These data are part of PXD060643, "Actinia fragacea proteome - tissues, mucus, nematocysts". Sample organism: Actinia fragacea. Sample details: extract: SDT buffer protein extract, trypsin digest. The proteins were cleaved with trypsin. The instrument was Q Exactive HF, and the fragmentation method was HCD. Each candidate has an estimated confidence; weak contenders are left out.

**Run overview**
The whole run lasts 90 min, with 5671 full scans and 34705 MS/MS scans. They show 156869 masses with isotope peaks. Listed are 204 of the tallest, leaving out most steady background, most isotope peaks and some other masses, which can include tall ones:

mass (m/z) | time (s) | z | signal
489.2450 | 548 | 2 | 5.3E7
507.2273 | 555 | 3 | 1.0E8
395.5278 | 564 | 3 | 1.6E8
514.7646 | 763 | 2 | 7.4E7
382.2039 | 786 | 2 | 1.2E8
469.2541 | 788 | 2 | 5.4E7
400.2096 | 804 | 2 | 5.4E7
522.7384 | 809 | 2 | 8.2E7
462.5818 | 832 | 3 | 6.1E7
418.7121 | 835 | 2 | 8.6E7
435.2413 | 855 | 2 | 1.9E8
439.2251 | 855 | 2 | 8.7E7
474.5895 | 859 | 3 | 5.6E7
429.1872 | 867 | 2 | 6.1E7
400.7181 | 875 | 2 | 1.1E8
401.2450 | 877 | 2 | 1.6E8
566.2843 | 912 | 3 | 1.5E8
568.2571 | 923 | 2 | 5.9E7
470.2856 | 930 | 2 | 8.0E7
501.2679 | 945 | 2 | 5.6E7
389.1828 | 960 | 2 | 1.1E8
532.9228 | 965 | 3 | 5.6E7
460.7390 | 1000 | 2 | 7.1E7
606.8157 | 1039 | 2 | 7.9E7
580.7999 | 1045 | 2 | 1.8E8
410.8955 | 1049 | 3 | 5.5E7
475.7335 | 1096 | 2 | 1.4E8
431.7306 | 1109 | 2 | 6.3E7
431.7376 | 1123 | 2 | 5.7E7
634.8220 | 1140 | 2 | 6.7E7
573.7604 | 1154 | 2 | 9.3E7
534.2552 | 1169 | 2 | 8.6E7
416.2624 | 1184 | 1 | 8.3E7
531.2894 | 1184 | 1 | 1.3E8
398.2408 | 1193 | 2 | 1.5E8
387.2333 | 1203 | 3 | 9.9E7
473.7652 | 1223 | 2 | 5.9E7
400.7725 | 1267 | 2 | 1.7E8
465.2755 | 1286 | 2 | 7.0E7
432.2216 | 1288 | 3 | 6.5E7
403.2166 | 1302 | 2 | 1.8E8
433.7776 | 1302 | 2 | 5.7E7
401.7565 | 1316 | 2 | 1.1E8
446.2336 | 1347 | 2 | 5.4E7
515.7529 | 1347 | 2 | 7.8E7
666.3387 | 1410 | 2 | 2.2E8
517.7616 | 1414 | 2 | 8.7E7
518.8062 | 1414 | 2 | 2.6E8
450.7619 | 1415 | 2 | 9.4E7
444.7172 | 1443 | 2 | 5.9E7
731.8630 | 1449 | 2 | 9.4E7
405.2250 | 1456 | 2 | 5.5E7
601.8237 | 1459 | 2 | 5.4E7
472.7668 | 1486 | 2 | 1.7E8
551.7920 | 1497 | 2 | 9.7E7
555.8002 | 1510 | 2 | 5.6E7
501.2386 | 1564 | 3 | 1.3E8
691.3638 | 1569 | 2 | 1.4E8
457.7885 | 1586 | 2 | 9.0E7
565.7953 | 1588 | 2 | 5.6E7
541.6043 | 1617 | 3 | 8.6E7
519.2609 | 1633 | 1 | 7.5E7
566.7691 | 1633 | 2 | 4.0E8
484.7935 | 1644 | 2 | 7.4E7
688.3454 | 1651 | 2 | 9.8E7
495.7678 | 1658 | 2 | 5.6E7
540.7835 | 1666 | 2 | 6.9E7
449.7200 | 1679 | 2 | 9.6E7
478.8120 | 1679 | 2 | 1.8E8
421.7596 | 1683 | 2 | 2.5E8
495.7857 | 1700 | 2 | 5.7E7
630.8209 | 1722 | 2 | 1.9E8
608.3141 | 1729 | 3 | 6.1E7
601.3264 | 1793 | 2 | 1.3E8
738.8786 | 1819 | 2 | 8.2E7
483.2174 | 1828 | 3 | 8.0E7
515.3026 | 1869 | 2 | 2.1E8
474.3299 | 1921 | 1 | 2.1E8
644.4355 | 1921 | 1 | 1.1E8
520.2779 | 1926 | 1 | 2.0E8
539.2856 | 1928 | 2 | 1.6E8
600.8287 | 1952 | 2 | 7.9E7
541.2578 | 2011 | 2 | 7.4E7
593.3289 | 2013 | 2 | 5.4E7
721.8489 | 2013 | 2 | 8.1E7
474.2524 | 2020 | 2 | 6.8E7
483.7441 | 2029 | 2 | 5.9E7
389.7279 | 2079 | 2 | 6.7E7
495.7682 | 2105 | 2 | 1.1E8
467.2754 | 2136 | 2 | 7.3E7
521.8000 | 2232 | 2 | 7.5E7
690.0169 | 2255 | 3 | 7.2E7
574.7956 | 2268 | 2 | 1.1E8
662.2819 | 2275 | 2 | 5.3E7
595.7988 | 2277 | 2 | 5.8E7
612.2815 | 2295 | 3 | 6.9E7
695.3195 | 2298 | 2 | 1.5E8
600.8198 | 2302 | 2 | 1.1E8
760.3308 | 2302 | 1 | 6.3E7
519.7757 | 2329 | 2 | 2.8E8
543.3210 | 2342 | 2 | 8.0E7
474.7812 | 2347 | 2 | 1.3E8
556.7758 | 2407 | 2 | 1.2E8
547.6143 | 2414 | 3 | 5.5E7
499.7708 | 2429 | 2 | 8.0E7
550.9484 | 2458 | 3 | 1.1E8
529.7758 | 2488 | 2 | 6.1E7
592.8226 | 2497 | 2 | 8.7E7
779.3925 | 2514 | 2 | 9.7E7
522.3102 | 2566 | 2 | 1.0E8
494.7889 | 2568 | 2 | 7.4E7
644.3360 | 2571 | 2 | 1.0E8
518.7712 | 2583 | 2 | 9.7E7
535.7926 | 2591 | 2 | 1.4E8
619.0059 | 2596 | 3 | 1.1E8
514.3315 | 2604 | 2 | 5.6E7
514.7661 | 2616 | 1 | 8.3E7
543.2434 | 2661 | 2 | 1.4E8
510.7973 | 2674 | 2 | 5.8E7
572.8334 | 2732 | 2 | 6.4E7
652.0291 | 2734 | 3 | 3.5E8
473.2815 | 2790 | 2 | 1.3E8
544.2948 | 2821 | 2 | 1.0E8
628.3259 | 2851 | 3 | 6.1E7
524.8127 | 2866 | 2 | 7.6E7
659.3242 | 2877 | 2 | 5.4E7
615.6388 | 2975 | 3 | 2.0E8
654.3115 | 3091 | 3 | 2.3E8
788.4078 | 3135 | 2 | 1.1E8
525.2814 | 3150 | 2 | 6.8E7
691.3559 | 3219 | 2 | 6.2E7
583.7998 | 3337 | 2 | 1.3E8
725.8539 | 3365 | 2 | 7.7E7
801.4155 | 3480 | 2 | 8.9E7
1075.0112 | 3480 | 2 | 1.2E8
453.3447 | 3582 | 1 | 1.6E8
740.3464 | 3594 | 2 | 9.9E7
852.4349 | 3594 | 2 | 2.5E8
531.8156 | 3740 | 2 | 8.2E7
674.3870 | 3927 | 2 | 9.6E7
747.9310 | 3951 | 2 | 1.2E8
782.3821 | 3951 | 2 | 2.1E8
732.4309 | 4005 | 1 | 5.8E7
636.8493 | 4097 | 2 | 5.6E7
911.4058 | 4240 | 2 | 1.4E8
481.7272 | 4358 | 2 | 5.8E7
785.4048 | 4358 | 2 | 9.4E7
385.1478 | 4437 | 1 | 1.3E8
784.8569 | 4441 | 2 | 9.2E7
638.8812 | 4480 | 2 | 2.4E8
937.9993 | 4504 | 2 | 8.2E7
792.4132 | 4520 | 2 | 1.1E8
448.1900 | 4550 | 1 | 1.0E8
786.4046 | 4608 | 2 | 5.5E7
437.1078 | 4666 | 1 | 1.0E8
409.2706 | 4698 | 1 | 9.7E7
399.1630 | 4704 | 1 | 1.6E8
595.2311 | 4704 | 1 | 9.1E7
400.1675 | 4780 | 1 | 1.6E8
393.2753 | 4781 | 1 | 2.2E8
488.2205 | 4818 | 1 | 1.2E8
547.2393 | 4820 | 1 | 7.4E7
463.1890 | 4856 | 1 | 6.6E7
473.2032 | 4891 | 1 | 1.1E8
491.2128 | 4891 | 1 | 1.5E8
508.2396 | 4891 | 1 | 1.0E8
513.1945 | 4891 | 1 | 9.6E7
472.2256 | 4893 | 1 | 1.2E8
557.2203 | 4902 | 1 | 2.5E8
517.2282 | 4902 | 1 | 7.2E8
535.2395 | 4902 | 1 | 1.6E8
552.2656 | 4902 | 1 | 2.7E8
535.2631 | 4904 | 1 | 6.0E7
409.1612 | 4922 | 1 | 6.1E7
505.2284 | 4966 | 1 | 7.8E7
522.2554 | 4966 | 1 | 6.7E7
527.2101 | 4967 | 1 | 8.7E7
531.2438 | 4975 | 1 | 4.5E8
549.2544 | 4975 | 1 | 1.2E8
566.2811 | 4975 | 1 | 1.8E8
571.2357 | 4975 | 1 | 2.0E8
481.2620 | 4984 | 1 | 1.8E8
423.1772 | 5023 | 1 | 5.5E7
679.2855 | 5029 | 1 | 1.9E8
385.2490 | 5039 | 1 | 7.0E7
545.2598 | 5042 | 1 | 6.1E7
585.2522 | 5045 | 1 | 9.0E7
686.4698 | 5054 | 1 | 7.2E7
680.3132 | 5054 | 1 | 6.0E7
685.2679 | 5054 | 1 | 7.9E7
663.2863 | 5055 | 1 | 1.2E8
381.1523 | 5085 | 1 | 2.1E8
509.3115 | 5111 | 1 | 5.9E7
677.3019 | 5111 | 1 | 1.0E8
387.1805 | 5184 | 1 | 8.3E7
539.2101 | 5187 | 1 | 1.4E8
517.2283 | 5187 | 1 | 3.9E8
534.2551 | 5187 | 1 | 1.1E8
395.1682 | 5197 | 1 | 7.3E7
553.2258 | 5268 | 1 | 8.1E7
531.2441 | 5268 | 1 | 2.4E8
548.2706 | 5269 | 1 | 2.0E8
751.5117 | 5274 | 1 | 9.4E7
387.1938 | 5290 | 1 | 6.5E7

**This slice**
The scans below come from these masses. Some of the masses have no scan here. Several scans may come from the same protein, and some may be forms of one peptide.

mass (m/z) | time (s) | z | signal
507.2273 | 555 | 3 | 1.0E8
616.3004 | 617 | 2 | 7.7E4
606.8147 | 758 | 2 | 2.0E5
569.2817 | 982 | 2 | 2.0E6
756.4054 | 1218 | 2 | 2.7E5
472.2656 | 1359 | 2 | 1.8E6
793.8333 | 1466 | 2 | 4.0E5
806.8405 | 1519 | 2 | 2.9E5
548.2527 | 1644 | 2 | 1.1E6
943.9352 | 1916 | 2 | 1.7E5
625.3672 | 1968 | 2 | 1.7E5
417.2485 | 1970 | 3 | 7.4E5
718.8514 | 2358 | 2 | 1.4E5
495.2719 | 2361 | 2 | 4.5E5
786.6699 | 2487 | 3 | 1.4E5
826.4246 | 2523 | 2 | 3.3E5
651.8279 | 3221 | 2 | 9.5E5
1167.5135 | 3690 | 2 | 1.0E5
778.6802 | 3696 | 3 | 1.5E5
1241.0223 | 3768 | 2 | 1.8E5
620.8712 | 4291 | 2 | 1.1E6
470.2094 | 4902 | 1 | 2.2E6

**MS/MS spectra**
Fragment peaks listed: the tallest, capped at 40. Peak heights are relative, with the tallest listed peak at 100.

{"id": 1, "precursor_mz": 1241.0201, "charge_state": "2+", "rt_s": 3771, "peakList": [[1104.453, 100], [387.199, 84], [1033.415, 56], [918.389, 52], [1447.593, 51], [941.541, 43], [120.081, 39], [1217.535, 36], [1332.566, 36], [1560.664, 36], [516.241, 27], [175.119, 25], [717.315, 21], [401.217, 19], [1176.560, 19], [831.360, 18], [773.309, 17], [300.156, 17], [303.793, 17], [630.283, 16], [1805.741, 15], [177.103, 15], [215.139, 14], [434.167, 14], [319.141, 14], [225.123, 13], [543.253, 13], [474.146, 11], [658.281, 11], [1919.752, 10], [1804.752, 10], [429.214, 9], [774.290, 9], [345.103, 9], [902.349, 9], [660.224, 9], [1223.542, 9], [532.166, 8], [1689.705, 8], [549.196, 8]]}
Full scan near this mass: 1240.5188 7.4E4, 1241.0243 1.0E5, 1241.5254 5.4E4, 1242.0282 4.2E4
Plausible peptides: not identified

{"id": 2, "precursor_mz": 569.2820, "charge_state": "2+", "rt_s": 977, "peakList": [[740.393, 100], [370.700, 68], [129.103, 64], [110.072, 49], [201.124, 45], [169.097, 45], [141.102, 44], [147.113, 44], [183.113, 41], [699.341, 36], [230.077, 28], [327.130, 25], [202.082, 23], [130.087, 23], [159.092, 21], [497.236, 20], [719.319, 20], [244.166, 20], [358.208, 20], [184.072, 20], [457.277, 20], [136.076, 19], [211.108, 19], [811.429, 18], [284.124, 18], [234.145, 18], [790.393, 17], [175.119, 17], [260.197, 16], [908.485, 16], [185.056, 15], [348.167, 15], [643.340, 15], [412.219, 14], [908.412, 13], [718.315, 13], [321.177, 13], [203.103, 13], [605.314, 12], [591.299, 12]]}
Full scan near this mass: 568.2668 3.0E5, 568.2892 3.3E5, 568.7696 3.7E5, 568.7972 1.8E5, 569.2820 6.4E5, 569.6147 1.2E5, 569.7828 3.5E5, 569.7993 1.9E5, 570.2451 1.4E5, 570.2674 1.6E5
Plausible peptides:
#1 NDPAPADVNPK: almost certain
Fragment matches: y1-H2O+ at 129.103; y1-NH3+ at 130.087; y1+ at 147.113; a2+ at 202.082; b2+ at 230.077; y2+ at 244.166; int(DPA) at 284.124; b3+ at 327.130; y3+ at 358.208; y7++ at 370.700; y4+ at 457.277; int(PADVN) at 497.236; y6+ at 643.340; y7+ at 740.393; y8+ at 811.429; y9+ at 908.485

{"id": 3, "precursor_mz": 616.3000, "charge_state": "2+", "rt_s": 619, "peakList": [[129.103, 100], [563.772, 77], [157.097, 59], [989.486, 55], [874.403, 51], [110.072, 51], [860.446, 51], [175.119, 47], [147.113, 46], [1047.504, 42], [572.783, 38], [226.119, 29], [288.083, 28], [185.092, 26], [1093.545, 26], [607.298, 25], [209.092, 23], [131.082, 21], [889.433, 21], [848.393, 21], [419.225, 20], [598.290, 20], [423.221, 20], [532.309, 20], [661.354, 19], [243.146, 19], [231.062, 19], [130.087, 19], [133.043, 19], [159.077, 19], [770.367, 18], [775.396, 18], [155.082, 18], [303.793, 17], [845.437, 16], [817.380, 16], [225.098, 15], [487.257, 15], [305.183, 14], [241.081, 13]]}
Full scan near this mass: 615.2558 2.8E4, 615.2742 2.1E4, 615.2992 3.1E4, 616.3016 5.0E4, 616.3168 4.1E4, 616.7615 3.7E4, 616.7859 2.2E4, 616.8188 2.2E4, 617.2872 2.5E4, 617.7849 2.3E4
Plausible peptides:
#1 SPGTNNEINSAK: almost certain
Fragment matches: y1-H2O+ at 129.103; y1-NH3+ at 130.087; y1+ at 147.113; a2+ at 157.097; b2+ at 185.092; y3+ at 305.183; y4+ at 419.225; y5+ at 532.309; y11-H2O++ at 563.772; y11++ at 572.783; p-H2O++ at 607.298; y6+ at 661.354; y7+ at 775.396; y8+ at 889.433; y10+ at 1047.504

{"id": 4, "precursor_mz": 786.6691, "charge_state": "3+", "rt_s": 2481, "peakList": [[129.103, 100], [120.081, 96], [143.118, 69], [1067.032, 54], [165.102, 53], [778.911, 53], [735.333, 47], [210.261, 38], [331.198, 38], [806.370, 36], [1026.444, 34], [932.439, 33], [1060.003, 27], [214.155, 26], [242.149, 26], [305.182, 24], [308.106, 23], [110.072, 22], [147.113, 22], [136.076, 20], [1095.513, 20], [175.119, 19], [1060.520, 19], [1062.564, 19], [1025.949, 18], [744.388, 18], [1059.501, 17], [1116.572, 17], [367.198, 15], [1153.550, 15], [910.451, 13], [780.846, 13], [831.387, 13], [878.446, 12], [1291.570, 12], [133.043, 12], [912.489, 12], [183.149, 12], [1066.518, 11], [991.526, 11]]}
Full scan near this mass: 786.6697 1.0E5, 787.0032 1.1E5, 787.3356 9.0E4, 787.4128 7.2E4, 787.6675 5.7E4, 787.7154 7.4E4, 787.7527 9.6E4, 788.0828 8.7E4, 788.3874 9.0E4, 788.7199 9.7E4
Plausible peptides:
#1 FC[+57.0215]SNDGVQC[+57.0215]HSFIAPSMDGTK: highly likely
Fragment matches: imm H at 110.072; imm F at 120.081; y1-H2O+ at 129.103; imm C(cam) at 133.043; y1+ at 147.113; y3+ at 305.182; b2+ at 308.106; y7+ at 735.333; y14-H2O++ at 780.846; y8+ at 806.370; y19++ at 1025.949; y19++ iso1 at 1026.444; y10+ at 1066.518; y11+ at 1153.550

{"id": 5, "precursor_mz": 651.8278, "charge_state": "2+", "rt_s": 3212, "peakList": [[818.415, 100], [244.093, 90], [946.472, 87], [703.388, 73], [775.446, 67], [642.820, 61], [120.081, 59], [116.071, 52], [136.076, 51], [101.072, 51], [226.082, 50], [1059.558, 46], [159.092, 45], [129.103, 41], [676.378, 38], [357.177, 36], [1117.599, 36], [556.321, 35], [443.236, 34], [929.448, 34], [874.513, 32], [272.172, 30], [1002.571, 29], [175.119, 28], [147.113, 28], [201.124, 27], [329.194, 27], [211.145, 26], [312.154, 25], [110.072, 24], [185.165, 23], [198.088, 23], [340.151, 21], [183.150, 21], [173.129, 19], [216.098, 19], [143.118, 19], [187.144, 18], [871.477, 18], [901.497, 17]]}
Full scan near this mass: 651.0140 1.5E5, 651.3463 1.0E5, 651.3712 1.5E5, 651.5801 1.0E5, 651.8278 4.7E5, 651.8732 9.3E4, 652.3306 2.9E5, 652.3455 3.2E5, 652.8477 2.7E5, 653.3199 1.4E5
Plausible peptides:
#1 QDIQDFLNGPR: almost certain
Fragment matches: a1+ at 101.072; imm F at 120.081; y1+ at 175.119; a2+ at 216.098; b2-H2O+ at 226.082; b2+ at 244.093; y2+ at 272.172; y3+ at 329.194; b3-NH3+ at 340.151; b3+ at 357.177; y4+ at 443.236; y5+ at 556.321; p-H2O++ at 642.820; y6+ at 703.388; y7+ at 818.415; y8-NH3+ at 929.448; y8+ at 946.472; y9+ at 1059.558

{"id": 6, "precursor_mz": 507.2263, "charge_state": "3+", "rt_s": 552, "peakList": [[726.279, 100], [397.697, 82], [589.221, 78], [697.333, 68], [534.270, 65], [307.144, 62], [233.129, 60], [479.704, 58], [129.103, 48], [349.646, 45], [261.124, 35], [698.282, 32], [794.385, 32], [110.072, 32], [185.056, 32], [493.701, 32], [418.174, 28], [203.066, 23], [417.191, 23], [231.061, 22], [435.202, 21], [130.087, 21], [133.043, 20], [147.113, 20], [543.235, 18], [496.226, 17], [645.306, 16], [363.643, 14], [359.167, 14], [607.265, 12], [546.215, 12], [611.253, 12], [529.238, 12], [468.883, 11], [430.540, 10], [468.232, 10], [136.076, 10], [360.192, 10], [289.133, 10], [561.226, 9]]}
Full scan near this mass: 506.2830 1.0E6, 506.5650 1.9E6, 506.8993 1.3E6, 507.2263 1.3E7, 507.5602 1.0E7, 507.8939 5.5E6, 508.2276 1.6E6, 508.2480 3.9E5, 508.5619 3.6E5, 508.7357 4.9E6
Plausible peptides:
#1 HPEM[+15.9949]SQYVPQC[+57.0215]K: less likely
#2 HPEM[+15.9949]SQYPVQC[+57.0215]K: less likely
The order of two neighbouring residues is in doubt.
Fragment matches (top candidate): imm H at 110.072; y1-H2O+ at 129.103; y1-NH3+ at 130.087; imm C(cam) at 133.043; imm Y at 136.076; y1+ at 147.113; y2-H2O+ at 289.133; y2+ at 307.144; int(YVP) at 360.192; b6++ at 363.643; y6++ at 397.697; y3-H2O+ at 417.191; y3-NH3+ at 418.174; y3+ at 435.202; b9++ at 543.235; b10++ at 607.265; b6+ at 726.279; y6+ at 794.385

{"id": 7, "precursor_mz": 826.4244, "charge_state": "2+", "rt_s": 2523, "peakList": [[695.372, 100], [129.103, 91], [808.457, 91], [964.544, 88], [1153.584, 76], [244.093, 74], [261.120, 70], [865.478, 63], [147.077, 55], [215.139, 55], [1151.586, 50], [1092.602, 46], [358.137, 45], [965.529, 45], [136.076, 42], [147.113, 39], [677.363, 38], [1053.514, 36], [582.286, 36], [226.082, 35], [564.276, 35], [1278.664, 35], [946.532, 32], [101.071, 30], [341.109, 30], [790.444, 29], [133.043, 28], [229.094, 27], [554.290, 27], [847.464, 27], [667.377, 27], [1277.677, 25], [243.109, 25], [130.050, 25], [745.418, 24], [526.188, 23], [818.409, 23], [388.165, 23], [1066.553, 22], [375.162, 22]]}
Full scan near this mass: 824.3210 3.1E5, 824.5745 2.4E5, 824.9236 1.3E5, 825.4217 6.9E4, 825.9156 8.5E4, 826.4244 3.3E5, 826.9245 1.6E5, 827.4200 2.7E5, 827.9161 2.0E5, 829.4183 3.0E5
Plausible peptides:
#1 ELTTHLLGVQNANNQ: almost certain
Fragment matches: imm Q at 101.071; y1-NH3+ at 130.050; y1+ at 147.077; a2+ at 215.139; int(NN) at 229.094; y2-H2O+ at 243.109; y2-NH3+ at 244.093; y2+ at 261.120; y3-NH3+ at 358.137; y3+ at 375.162; a5+ at 554.290; b5-H2O+ at 564.276; b5+ at 582.286; a6+ at 667.377; b6-H2O+ at 677.363; b6+ at 695.372; b7-H2O+ at 790.444; b7+ at 808.457; b8-H2O+ at 847.464; b8+ at 865.478; b9-H2O+ at 946.532; b9+ at 964.544; b10+ at 1092.602; b12+ at 1277.677

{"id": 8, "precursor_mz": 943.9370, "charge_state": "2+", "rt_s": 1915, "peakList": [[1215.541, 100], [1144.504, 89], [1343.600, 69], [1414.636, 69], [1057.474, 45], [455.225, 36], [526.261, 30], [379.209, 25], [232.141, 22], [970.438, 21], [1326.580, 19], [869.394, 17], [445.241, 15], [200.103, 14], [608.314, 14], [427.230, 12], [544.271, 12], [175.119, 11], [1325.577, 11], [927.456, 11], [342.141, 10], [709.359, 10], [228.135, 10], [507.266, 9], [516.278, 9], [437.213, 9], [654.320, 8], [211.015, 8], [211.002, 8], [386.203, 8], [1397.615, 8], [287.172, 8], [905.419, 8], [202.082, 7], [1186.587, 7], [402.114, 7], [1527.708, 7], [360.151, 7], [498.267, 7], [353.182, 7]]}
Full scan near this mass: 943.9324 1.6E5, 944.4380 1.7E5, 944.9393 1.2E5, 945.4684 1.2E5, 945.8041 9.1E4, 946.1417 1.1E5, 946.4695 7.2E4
Plausible peptides:
#1 GTSGGLAQASSTC[+57.0215]TTQFGR: almost certain
Fragment matches: y1+ at 175.119; int(AQ) at 200.103; int(SGG) at 202.082; int(GGL) at 228.135; y2+ at 232.141; b5-H2O+ at 342.141; b5+ at 360.151; y3+ at 379.209; b6-H2O+ at 455.225; y4+ at 507.266; a7+ at 516.278; b7-H2O+ at 526.261; b7+ at 544.271; y5+ at 608.314; b8-H2O+ at 654.320; y6+ at 709.359; y7+ at 869.394; y8+ at 970.438; y9+ at 1057.474; y10+ at 1144.504; y11+ at 1215.541; y12-H2O+ at 1325.577; y12-NH3+ at 1326.580; y12+ at 1343.600; y13-NH3+ at 1397.615; y13+ at 1414.636; y14+ at 1527.708

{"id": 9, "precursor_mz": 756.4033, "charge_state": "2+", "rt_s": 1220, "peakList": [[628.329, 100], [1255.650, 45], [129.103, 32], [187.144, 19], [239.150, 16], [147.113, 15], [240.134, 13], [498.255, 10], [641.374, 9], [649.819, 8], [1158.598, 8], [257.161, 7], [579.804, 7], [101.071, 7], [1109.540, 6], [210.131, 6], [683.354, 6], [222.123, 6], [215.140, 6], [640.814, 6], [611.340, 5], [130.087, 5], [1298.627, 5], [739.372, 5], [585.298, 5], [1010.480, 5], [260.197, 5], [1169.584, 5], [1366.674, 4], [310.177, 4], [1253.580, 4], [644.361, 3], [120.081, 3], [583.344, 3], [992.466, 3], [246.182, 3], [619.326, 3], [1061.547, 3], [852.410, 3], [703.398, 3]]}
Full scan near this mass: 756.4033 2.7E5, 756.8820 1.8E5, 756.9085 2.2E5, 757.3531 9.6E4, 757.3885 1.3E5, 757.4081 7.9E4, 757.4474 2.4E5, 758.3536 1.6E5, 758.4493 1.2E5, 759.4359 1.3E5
Plausible peptides:
#1 KQPPTNEELASAVK: highly likely
Fragment matches: imm Q at 101.071; y1-H2O+ at 129.103; y1-NH3+ at 130.087; y1+ at 147.113; b2-H2O+ at 239.150; b2-NH3+ at 240.134; y2+ at 246.182; b2+ at 257.161; y11++ at 579.804; y12-H2O++ at 619.326; y12++ at 628.329; b13++ at 683.354; y10+ at 1061.547; y11+ at 1158.598; y12+ at 1255.650; y13-NH3+ at 1366.674
Probably co-isolated: TIEGSGHQESLNIK [z=2] - b2+ at 215.140; y2+ at 260.197; y6+ at 703.398; y11+ at 1169.584; b12+ at 1253.580; y12+ at 1298.627

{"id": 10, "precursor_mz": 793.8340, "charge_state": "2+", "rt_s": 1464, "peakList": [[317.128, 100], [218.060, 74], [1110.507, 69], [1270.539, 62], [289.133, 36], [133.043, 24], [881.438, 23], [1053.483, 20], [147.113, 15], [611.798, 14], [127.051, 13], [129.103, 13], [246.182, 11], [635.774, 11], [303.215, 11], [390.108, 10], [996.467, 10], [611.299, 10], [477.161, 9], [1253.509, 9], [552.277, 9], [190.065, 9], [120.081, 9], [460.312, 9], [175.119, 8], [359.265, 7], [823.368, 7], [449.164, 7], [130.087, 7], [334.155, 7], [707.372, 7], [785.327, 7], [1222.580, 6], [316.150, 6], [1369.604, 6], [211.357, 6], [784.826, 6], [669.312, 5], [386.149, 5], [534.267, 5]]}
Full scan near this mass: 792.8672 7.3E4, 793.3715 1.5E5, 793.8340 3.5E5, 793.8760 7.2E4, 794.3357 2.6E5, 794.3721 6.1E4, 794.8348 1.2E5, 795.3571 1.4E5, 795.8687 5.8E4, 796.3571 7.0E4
Plausible peptides:
#1 C[+57.0215]GVC[+57.0215]GGDSSSC[+57.0215]TLVK: almost certain
Fragment matches: y1-H2O+ at 129.103; y1-NH3+ at 130.087; a1+ at 133.043; y1+ at 147.113; a2+ at 190.065; b2+ at 218.060; y2+ at 246.182; a3+ at 289.133; b3+ at 317.128; y3+ at 359.265; int(C[+57.0215]GGD) at 390.108; a4+ at 449.164; y4+ at 460.312; b4+ at 477.161; y12++ at 635.774; y6+ at 707.372; p-H2O++ at 784.826; p-NH3++ at 785.327; y8+ at 881.438; y9+ at 996.467; y10+ at 1053.483; y11+ at 1110.507; y12-NH3+ at 1253.509; y12+ at 1270.539; y13+ at 1369.604

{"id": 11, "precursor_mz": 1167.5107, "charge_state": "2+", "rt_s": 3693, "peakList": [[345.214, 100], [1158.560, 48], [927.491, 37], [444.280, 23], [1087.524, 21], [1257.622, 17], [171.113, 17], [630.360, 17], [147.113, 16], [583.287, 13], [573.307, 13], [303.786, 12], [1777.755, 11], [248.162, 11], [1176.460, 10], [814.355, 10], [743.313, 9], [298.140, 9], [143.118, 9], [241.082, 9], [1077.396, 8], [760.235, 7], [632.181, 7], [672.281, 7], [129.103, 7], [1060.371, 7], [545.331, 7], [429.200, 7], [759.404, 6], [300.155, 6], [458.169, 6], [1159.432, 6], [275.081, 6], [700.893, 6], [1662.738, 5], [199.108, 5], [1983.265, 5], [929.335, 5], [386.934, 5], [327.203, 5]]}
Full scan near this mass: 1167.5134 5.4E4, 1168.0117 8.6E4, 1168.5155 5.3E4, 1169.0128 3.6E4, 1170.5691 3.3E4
Plausible peptides:
#1 GLEEQDC[+57.0215]NMVAC[+57.0215]PAEWVPTK: highly likely
Fragment matches: y1-H2O+ at 129.103; a2+ at 143.118; y1+ at 147.113; b2+ at 171.113; int(PT) at 199.108; y2+ at 248.162; int(C[+57.0215]N) at 275.081; int(PAE) at 298.140; b3+ at 300.155; y3-H2O+ at 327.203; y3+ at 345.214; b4+ at 429.200; y4+ at 444.280; int(C[+57.0215]PAE) at 458.169; int(PAEWV) at 583.287; y5+ at 630.360; b6+ at 672.281; y6+ at 759.404; y8+ at 927.491; b8-NH3+ at 929.335; b9-NH3+ at 1060.371; b9+ at 1077.396; y9+ at 1087.524; y10+ at 1158.560; b10-NH3+ at 1159.432; b10+ at 1176.460; y11+ at 1257.622; y14+ at 1662.738; y15+ at 1777.755

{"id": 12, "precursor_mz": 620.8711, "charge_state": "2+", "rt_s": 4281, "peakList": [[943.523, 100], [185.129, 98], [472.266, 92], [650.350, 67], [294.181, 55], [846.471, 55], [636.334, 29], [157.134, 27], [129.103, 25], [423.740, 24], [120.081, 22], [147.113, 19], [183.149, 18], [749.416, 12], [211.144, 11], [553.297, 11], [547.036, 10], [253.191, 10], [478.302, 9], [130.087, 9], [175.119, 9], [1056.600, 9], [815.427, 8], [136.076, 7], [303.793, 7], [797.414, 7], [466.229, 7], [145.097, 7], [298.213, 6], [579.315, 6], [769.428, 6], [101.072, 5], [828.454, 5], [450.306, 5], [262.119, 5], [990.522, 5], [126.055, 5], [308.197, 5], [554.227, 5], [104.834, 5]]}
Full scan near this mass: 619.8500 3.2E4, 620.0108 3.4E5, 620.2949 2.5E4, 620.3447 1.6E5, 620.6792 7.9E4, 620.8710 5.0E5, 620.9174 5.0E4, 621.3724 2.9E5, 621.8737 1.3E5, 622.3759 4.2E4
Plausible peptides:
#1 IALPPIGLGDFK: almost certain
Fragment matches: imm F at 120.081; y1-H2O+ at 129.103; y1-NH3+ at 130.087; y1+ at 147.113; a2+ at 157.134; int(LP-CO) at 183.149; b2+ at 185.129; int(LP) at 211.144; y2+ at 294.181; b3+ at 298.213; int(LPP) at 308.197; y8++ at 423.740; y4+ at 466.229; y9++ at 472.266; int(PPIGL) at 478.302; int(PIGLGD) at 553.297; y5+ at 579.315; y6+ at 636.334; y7+ at 749.416; y8-H2O+ at 828.454; y8+ at 846.471; y9+ at 943.523; y10+ at 1056.600

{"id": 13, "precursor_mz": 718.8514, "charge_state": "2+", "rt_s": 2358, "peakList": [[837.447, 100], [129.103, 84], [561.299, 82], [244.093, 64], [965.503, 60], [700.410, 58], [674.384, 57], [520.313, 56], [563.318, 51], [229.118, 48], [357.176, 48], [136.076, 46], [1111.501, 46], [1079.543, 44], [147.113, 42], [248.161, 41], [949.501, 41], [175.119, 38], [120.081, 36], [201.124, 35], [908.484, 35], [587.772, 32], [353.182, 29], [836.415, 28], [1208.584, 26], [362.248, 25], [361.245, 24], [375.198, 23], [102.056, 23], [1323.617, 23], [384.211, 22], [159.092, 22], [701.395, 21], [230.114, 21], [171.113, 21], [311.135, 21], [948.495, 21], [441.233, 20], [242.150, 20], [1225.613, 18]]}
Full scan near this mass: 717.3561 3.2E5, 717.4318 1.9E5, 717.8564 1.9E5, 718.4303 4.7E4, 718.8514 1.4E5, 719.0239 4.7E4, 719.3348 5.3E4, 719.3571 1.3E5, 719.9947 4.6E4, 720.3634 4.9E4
Plausible peptides: no peptide assigned

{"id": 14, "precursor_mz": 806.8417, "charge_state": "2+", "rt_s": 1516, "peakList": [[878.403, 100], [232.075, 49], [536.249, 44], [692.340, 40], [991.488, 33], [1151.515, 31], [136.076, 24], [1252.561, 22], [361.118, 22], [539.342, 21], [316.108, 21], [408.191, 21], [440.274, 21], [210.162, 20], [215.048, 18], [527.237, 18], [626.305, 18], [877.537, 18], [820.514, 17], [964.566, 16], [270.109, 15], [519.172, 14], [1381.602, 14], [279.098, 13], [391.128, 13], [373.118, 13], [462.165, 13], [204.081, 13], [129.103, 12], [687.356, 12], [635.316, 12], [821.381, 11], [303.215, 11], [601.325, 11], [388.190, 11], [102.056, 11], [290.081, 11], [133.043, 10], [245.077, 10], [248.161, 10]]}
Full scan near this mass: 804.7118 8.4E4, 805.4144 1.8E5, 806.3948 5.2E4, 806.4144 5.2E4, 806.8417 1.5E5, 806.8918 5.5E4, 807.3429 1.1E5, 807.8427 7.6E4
Plausible peptides:
#1 AC[+57.0215]ETC[+57.0215]IGEGVGAC[+57.0215]TK: almost certain
Fragment matches: imm E at 102.056; y1-H2O+ at 129.103; imm C(cam) at 133.043; a2+ at 204.081; b2+ at 232.075; y2+ at 248.161; int(C[+57.0215]E) at 290.081; b3+ at 361.118; int(C[+57.0215]ET-H2O) at 373.118; int(C[+57.0215]ET) at 391.128; y3+ at 408.191; b4+ at 462.165; y5+ at 536.249; y6+ at 635.316; y7+ at 692.340; y8+ at 821.381; y9+ at 878.403; y10+ at 991.488; y11+ at 1151.515; y12+ at 1252.561; y13+ at 1381.602

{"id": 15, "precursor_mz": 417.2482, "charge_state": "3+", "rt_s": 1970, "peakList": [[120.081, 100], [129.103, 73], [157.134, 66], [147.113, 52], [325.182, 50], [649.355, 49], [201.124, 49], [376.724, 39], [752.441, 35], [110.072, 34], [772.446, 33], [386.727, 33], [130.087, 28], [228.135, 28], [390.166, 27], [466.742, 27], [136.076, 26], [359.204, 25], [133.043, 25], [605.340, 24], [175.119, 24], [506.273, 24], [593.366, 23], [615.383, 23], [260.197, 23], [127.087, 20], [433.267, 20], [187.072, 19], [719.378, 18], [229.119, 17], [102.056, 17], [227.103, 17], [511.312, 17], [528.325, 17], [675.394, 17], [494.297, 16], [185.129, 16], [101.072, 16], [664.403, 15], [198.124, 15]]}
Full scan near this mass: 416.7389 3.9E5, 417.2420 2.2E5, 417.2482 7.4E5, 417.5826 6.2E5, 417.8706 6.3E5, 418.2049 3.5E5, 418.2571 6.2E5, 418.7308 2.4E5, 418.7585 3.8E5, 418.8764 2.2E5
Plausible peptides:
#1 VEGVIHNLQLK: almost certain
Fragment matches: imm Q at 101.072; imm E at 102.056; imm H at 110.072; y1-H2O+ at 129.103; y1-NH3+ at 130.087; y1+ at 147.113; a2+ at 201.124; b2+ at 229.119; y2+ at 260.197; y6++ at 376.724; y7++ at 433.267; y9++ at 511.312; y5+ at 615.383; y6+ at 752.441

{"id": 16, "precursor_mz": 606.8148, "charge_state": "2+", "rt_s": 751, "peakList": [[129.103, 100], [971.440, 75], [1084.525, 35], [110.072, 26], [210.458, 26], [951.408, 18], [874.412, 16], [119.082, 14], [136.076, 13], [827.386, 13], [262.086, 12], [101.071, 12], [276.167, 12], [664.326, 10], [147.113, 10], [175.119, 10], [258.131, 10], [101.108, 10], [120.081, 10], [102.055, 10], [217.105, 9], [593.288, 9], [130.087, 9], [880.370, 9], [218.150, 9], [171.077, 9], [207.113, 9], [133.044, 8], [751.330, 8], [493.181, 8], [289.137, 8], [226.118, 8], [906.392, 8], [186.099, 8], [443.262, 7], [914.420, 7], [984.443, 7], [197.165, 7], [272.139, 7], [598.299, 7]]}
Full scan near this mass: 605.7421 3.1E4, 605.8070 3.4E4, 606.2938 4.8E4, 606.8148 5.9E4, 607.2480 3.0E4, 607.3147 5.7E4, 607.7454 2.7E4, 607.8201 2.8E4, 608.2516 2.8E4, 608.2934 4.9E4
Plausible peptides:
#1 KLGSYATSETR: almost certain
Fragment matches: a1+ at 101.108; imm E at 102.055; imm Y at 136.076; y1+ at 175.119; y2+ at 276.167; y5+ at 593.288; p-NH3++ at 598.299; y6+ at 664.326; y7+ at 827.386; y8+ at 914.420; y9+ at 971.440; y10+ at 1084.525

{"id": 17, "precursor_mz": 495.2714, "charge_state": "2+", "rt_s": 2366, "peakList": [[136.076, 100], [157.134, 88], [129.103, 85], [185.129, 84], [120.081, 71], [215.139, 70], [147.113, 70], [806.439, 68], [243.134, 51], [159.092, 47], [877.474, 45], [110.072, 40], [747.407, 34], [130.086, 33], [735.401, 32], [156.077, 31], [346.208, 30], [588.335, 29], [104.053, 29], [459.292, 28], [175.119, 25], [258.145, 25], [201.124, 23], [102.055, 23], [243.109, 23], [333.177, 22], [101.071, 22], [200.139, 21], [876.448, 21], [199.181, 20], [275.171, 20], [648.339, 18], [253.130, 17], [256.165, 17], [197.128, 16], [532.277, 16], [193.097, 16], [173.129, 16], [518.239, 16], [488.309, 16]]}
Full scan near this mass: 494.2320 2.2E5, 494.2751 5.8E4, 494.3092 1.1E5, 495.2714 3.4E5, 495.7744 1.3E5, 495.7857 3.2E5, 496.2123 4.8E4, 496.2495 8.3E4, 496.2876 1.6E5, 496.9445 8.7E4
Plausible peptides:
#1 LEVAMIADK: almost certain
Fragment matches: imm E at 102.055; imm M at 104.053; y1-H2O+ at 129.103; y1-NH3+ at 130.086; y1+ at 147.113; a2+ at 215.139; b2+ at 243.134; y3+ at 333.177; y6+ at 648.339; y7+ at 747.407; y8+ at 876.448

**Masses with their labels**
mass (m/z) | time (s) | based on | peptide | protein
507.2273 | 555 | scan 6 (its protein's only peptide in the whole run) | HPEM[+15.9949]SQYVPQC[+57.0215]K (only a guess) | WAP, Kazal, immunoglobulin, Kunitz and NTR domain-containing protein 1-like (A0A6P8H7M1), if the peptide is right (rests on one peptide)
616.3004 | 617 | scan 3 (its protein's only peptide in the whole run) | SPGTNNEINSAK | Cell wall protein PRY3-like isoform X1 (A0A6P8HAT5) (rests on one peptide)
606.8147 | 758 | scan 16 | KLGSYATSETR | Cysteine-rich with EGF-like domain protein 2 isoform X1 (A0A6P8IU30)
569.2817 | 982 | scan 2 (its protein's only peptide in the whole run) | NDPAPADVNPK | Fibrous sheath CABYR-binding protein-like (A0A6P8H841) (rests on one peptide)
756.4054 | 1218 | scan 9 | KQPPTNEELASAVK | Protein DEK-like (A0A6P8IRP1)
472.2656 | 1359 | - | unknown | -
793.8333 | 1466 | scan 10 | C[+57.0215]GVC[+57.0215]GGDSSSC[+57.0215]TLVK | A disintegrin and metalloproteinase with thrombospondin motifs 6-like (A0A6P8I2U8)
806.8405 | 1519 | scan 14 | AC[+57.0215]ETC[+57.0215]IGEGVGAC[+57.0215]TK | Cysteine-rich with EGF-like domain protein 2 isoform X1 (A0A6P8IU30)
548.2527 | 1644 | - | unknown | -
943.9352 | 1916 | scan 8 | GTSGGLAQASSTC[+57.0215]TTQFGR | A disintegrin and metalloproteinase with thrombospondin motifs 6-like (A0A6P8I2U8)
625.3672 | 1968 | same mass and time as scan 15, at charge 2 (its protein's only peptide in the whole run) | VEGVIHNLQLK | Uncharacterized protein LOC116299310 (A0A6P8I742) (rests on one peptide)
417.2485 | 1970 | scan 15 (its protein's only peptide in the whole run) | VEGVIHNLQLK | Uncharacterized protein LOC116299310 (A0A6P8I742) (rests on one peptide)
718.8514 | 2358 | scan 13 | unknown | -
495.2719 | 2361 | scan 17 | LEVAMIADK | A disintegrin and metalloproteinase with thrombospondin motifs 6-like (A0A6P8I2U8)
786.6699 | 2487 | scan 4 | FC[+57.0215]SNDGVQC[+57.0215]HSFIAPSMDGTK | A disintegrin and metalloproteinase with thrombospondin motifs 6-like (A0A6P8I2U8)
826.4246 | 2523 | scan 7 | ELTTHLLGVQNANNQ | A disintegrin and metalloproteinase with thrombospondin motifs 6-like (A0A6P8I2U8)
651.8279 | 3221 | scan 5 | QDIQDFLNGPR | A disintegrin and metalloproteinase with thrombospondin motifs 6-like (A0A6P8I2U8)
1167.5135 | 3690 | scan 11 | GLEEQDC[+57.0215]NMVAC[+57.0215]PAEWVPTK | A disintegrin and metalloproteinase with thrombospondin motifs 6-like (A0A6P8I2U8)
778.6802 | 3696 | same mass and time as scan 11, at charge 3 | GLEEQDC[+57.0215]NMVAC[+57.0215]PAEWVPTK | A disintegrin and metalloproteinase with thrombospondin motifs 6-like (A0A6P8I2U8)
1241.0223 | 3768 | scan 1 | unknown | -
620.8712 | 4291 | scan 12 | IALPPIGLGDFK | Core histone macro-H2A.1-like (A0A6P8HPR2)
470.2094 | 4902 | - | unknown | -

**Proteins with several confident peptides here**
- Scans 4, 5, 7, 8, 10, 11 and 17: 7 peptides of A disintegrin and metalloproteinase with thrombospondin motifs 6-like (LOC116295527, A0A6P8I2U8, Actinia tenebrosa). These scans cover residues 240-248, 340-358, 417-427, 489-509, 669-683, 717-731 and 914-933 of its 1095 residues.
- Scans 14 and 16: 2 peptides of Cysteine-rich with EGF-like domain protein 2 isoform X1 (LOC116304900, A0A6P8IU30, Actinia tenebrosa). These scans cover residues 67-77 and 330-344 of its 475 residues.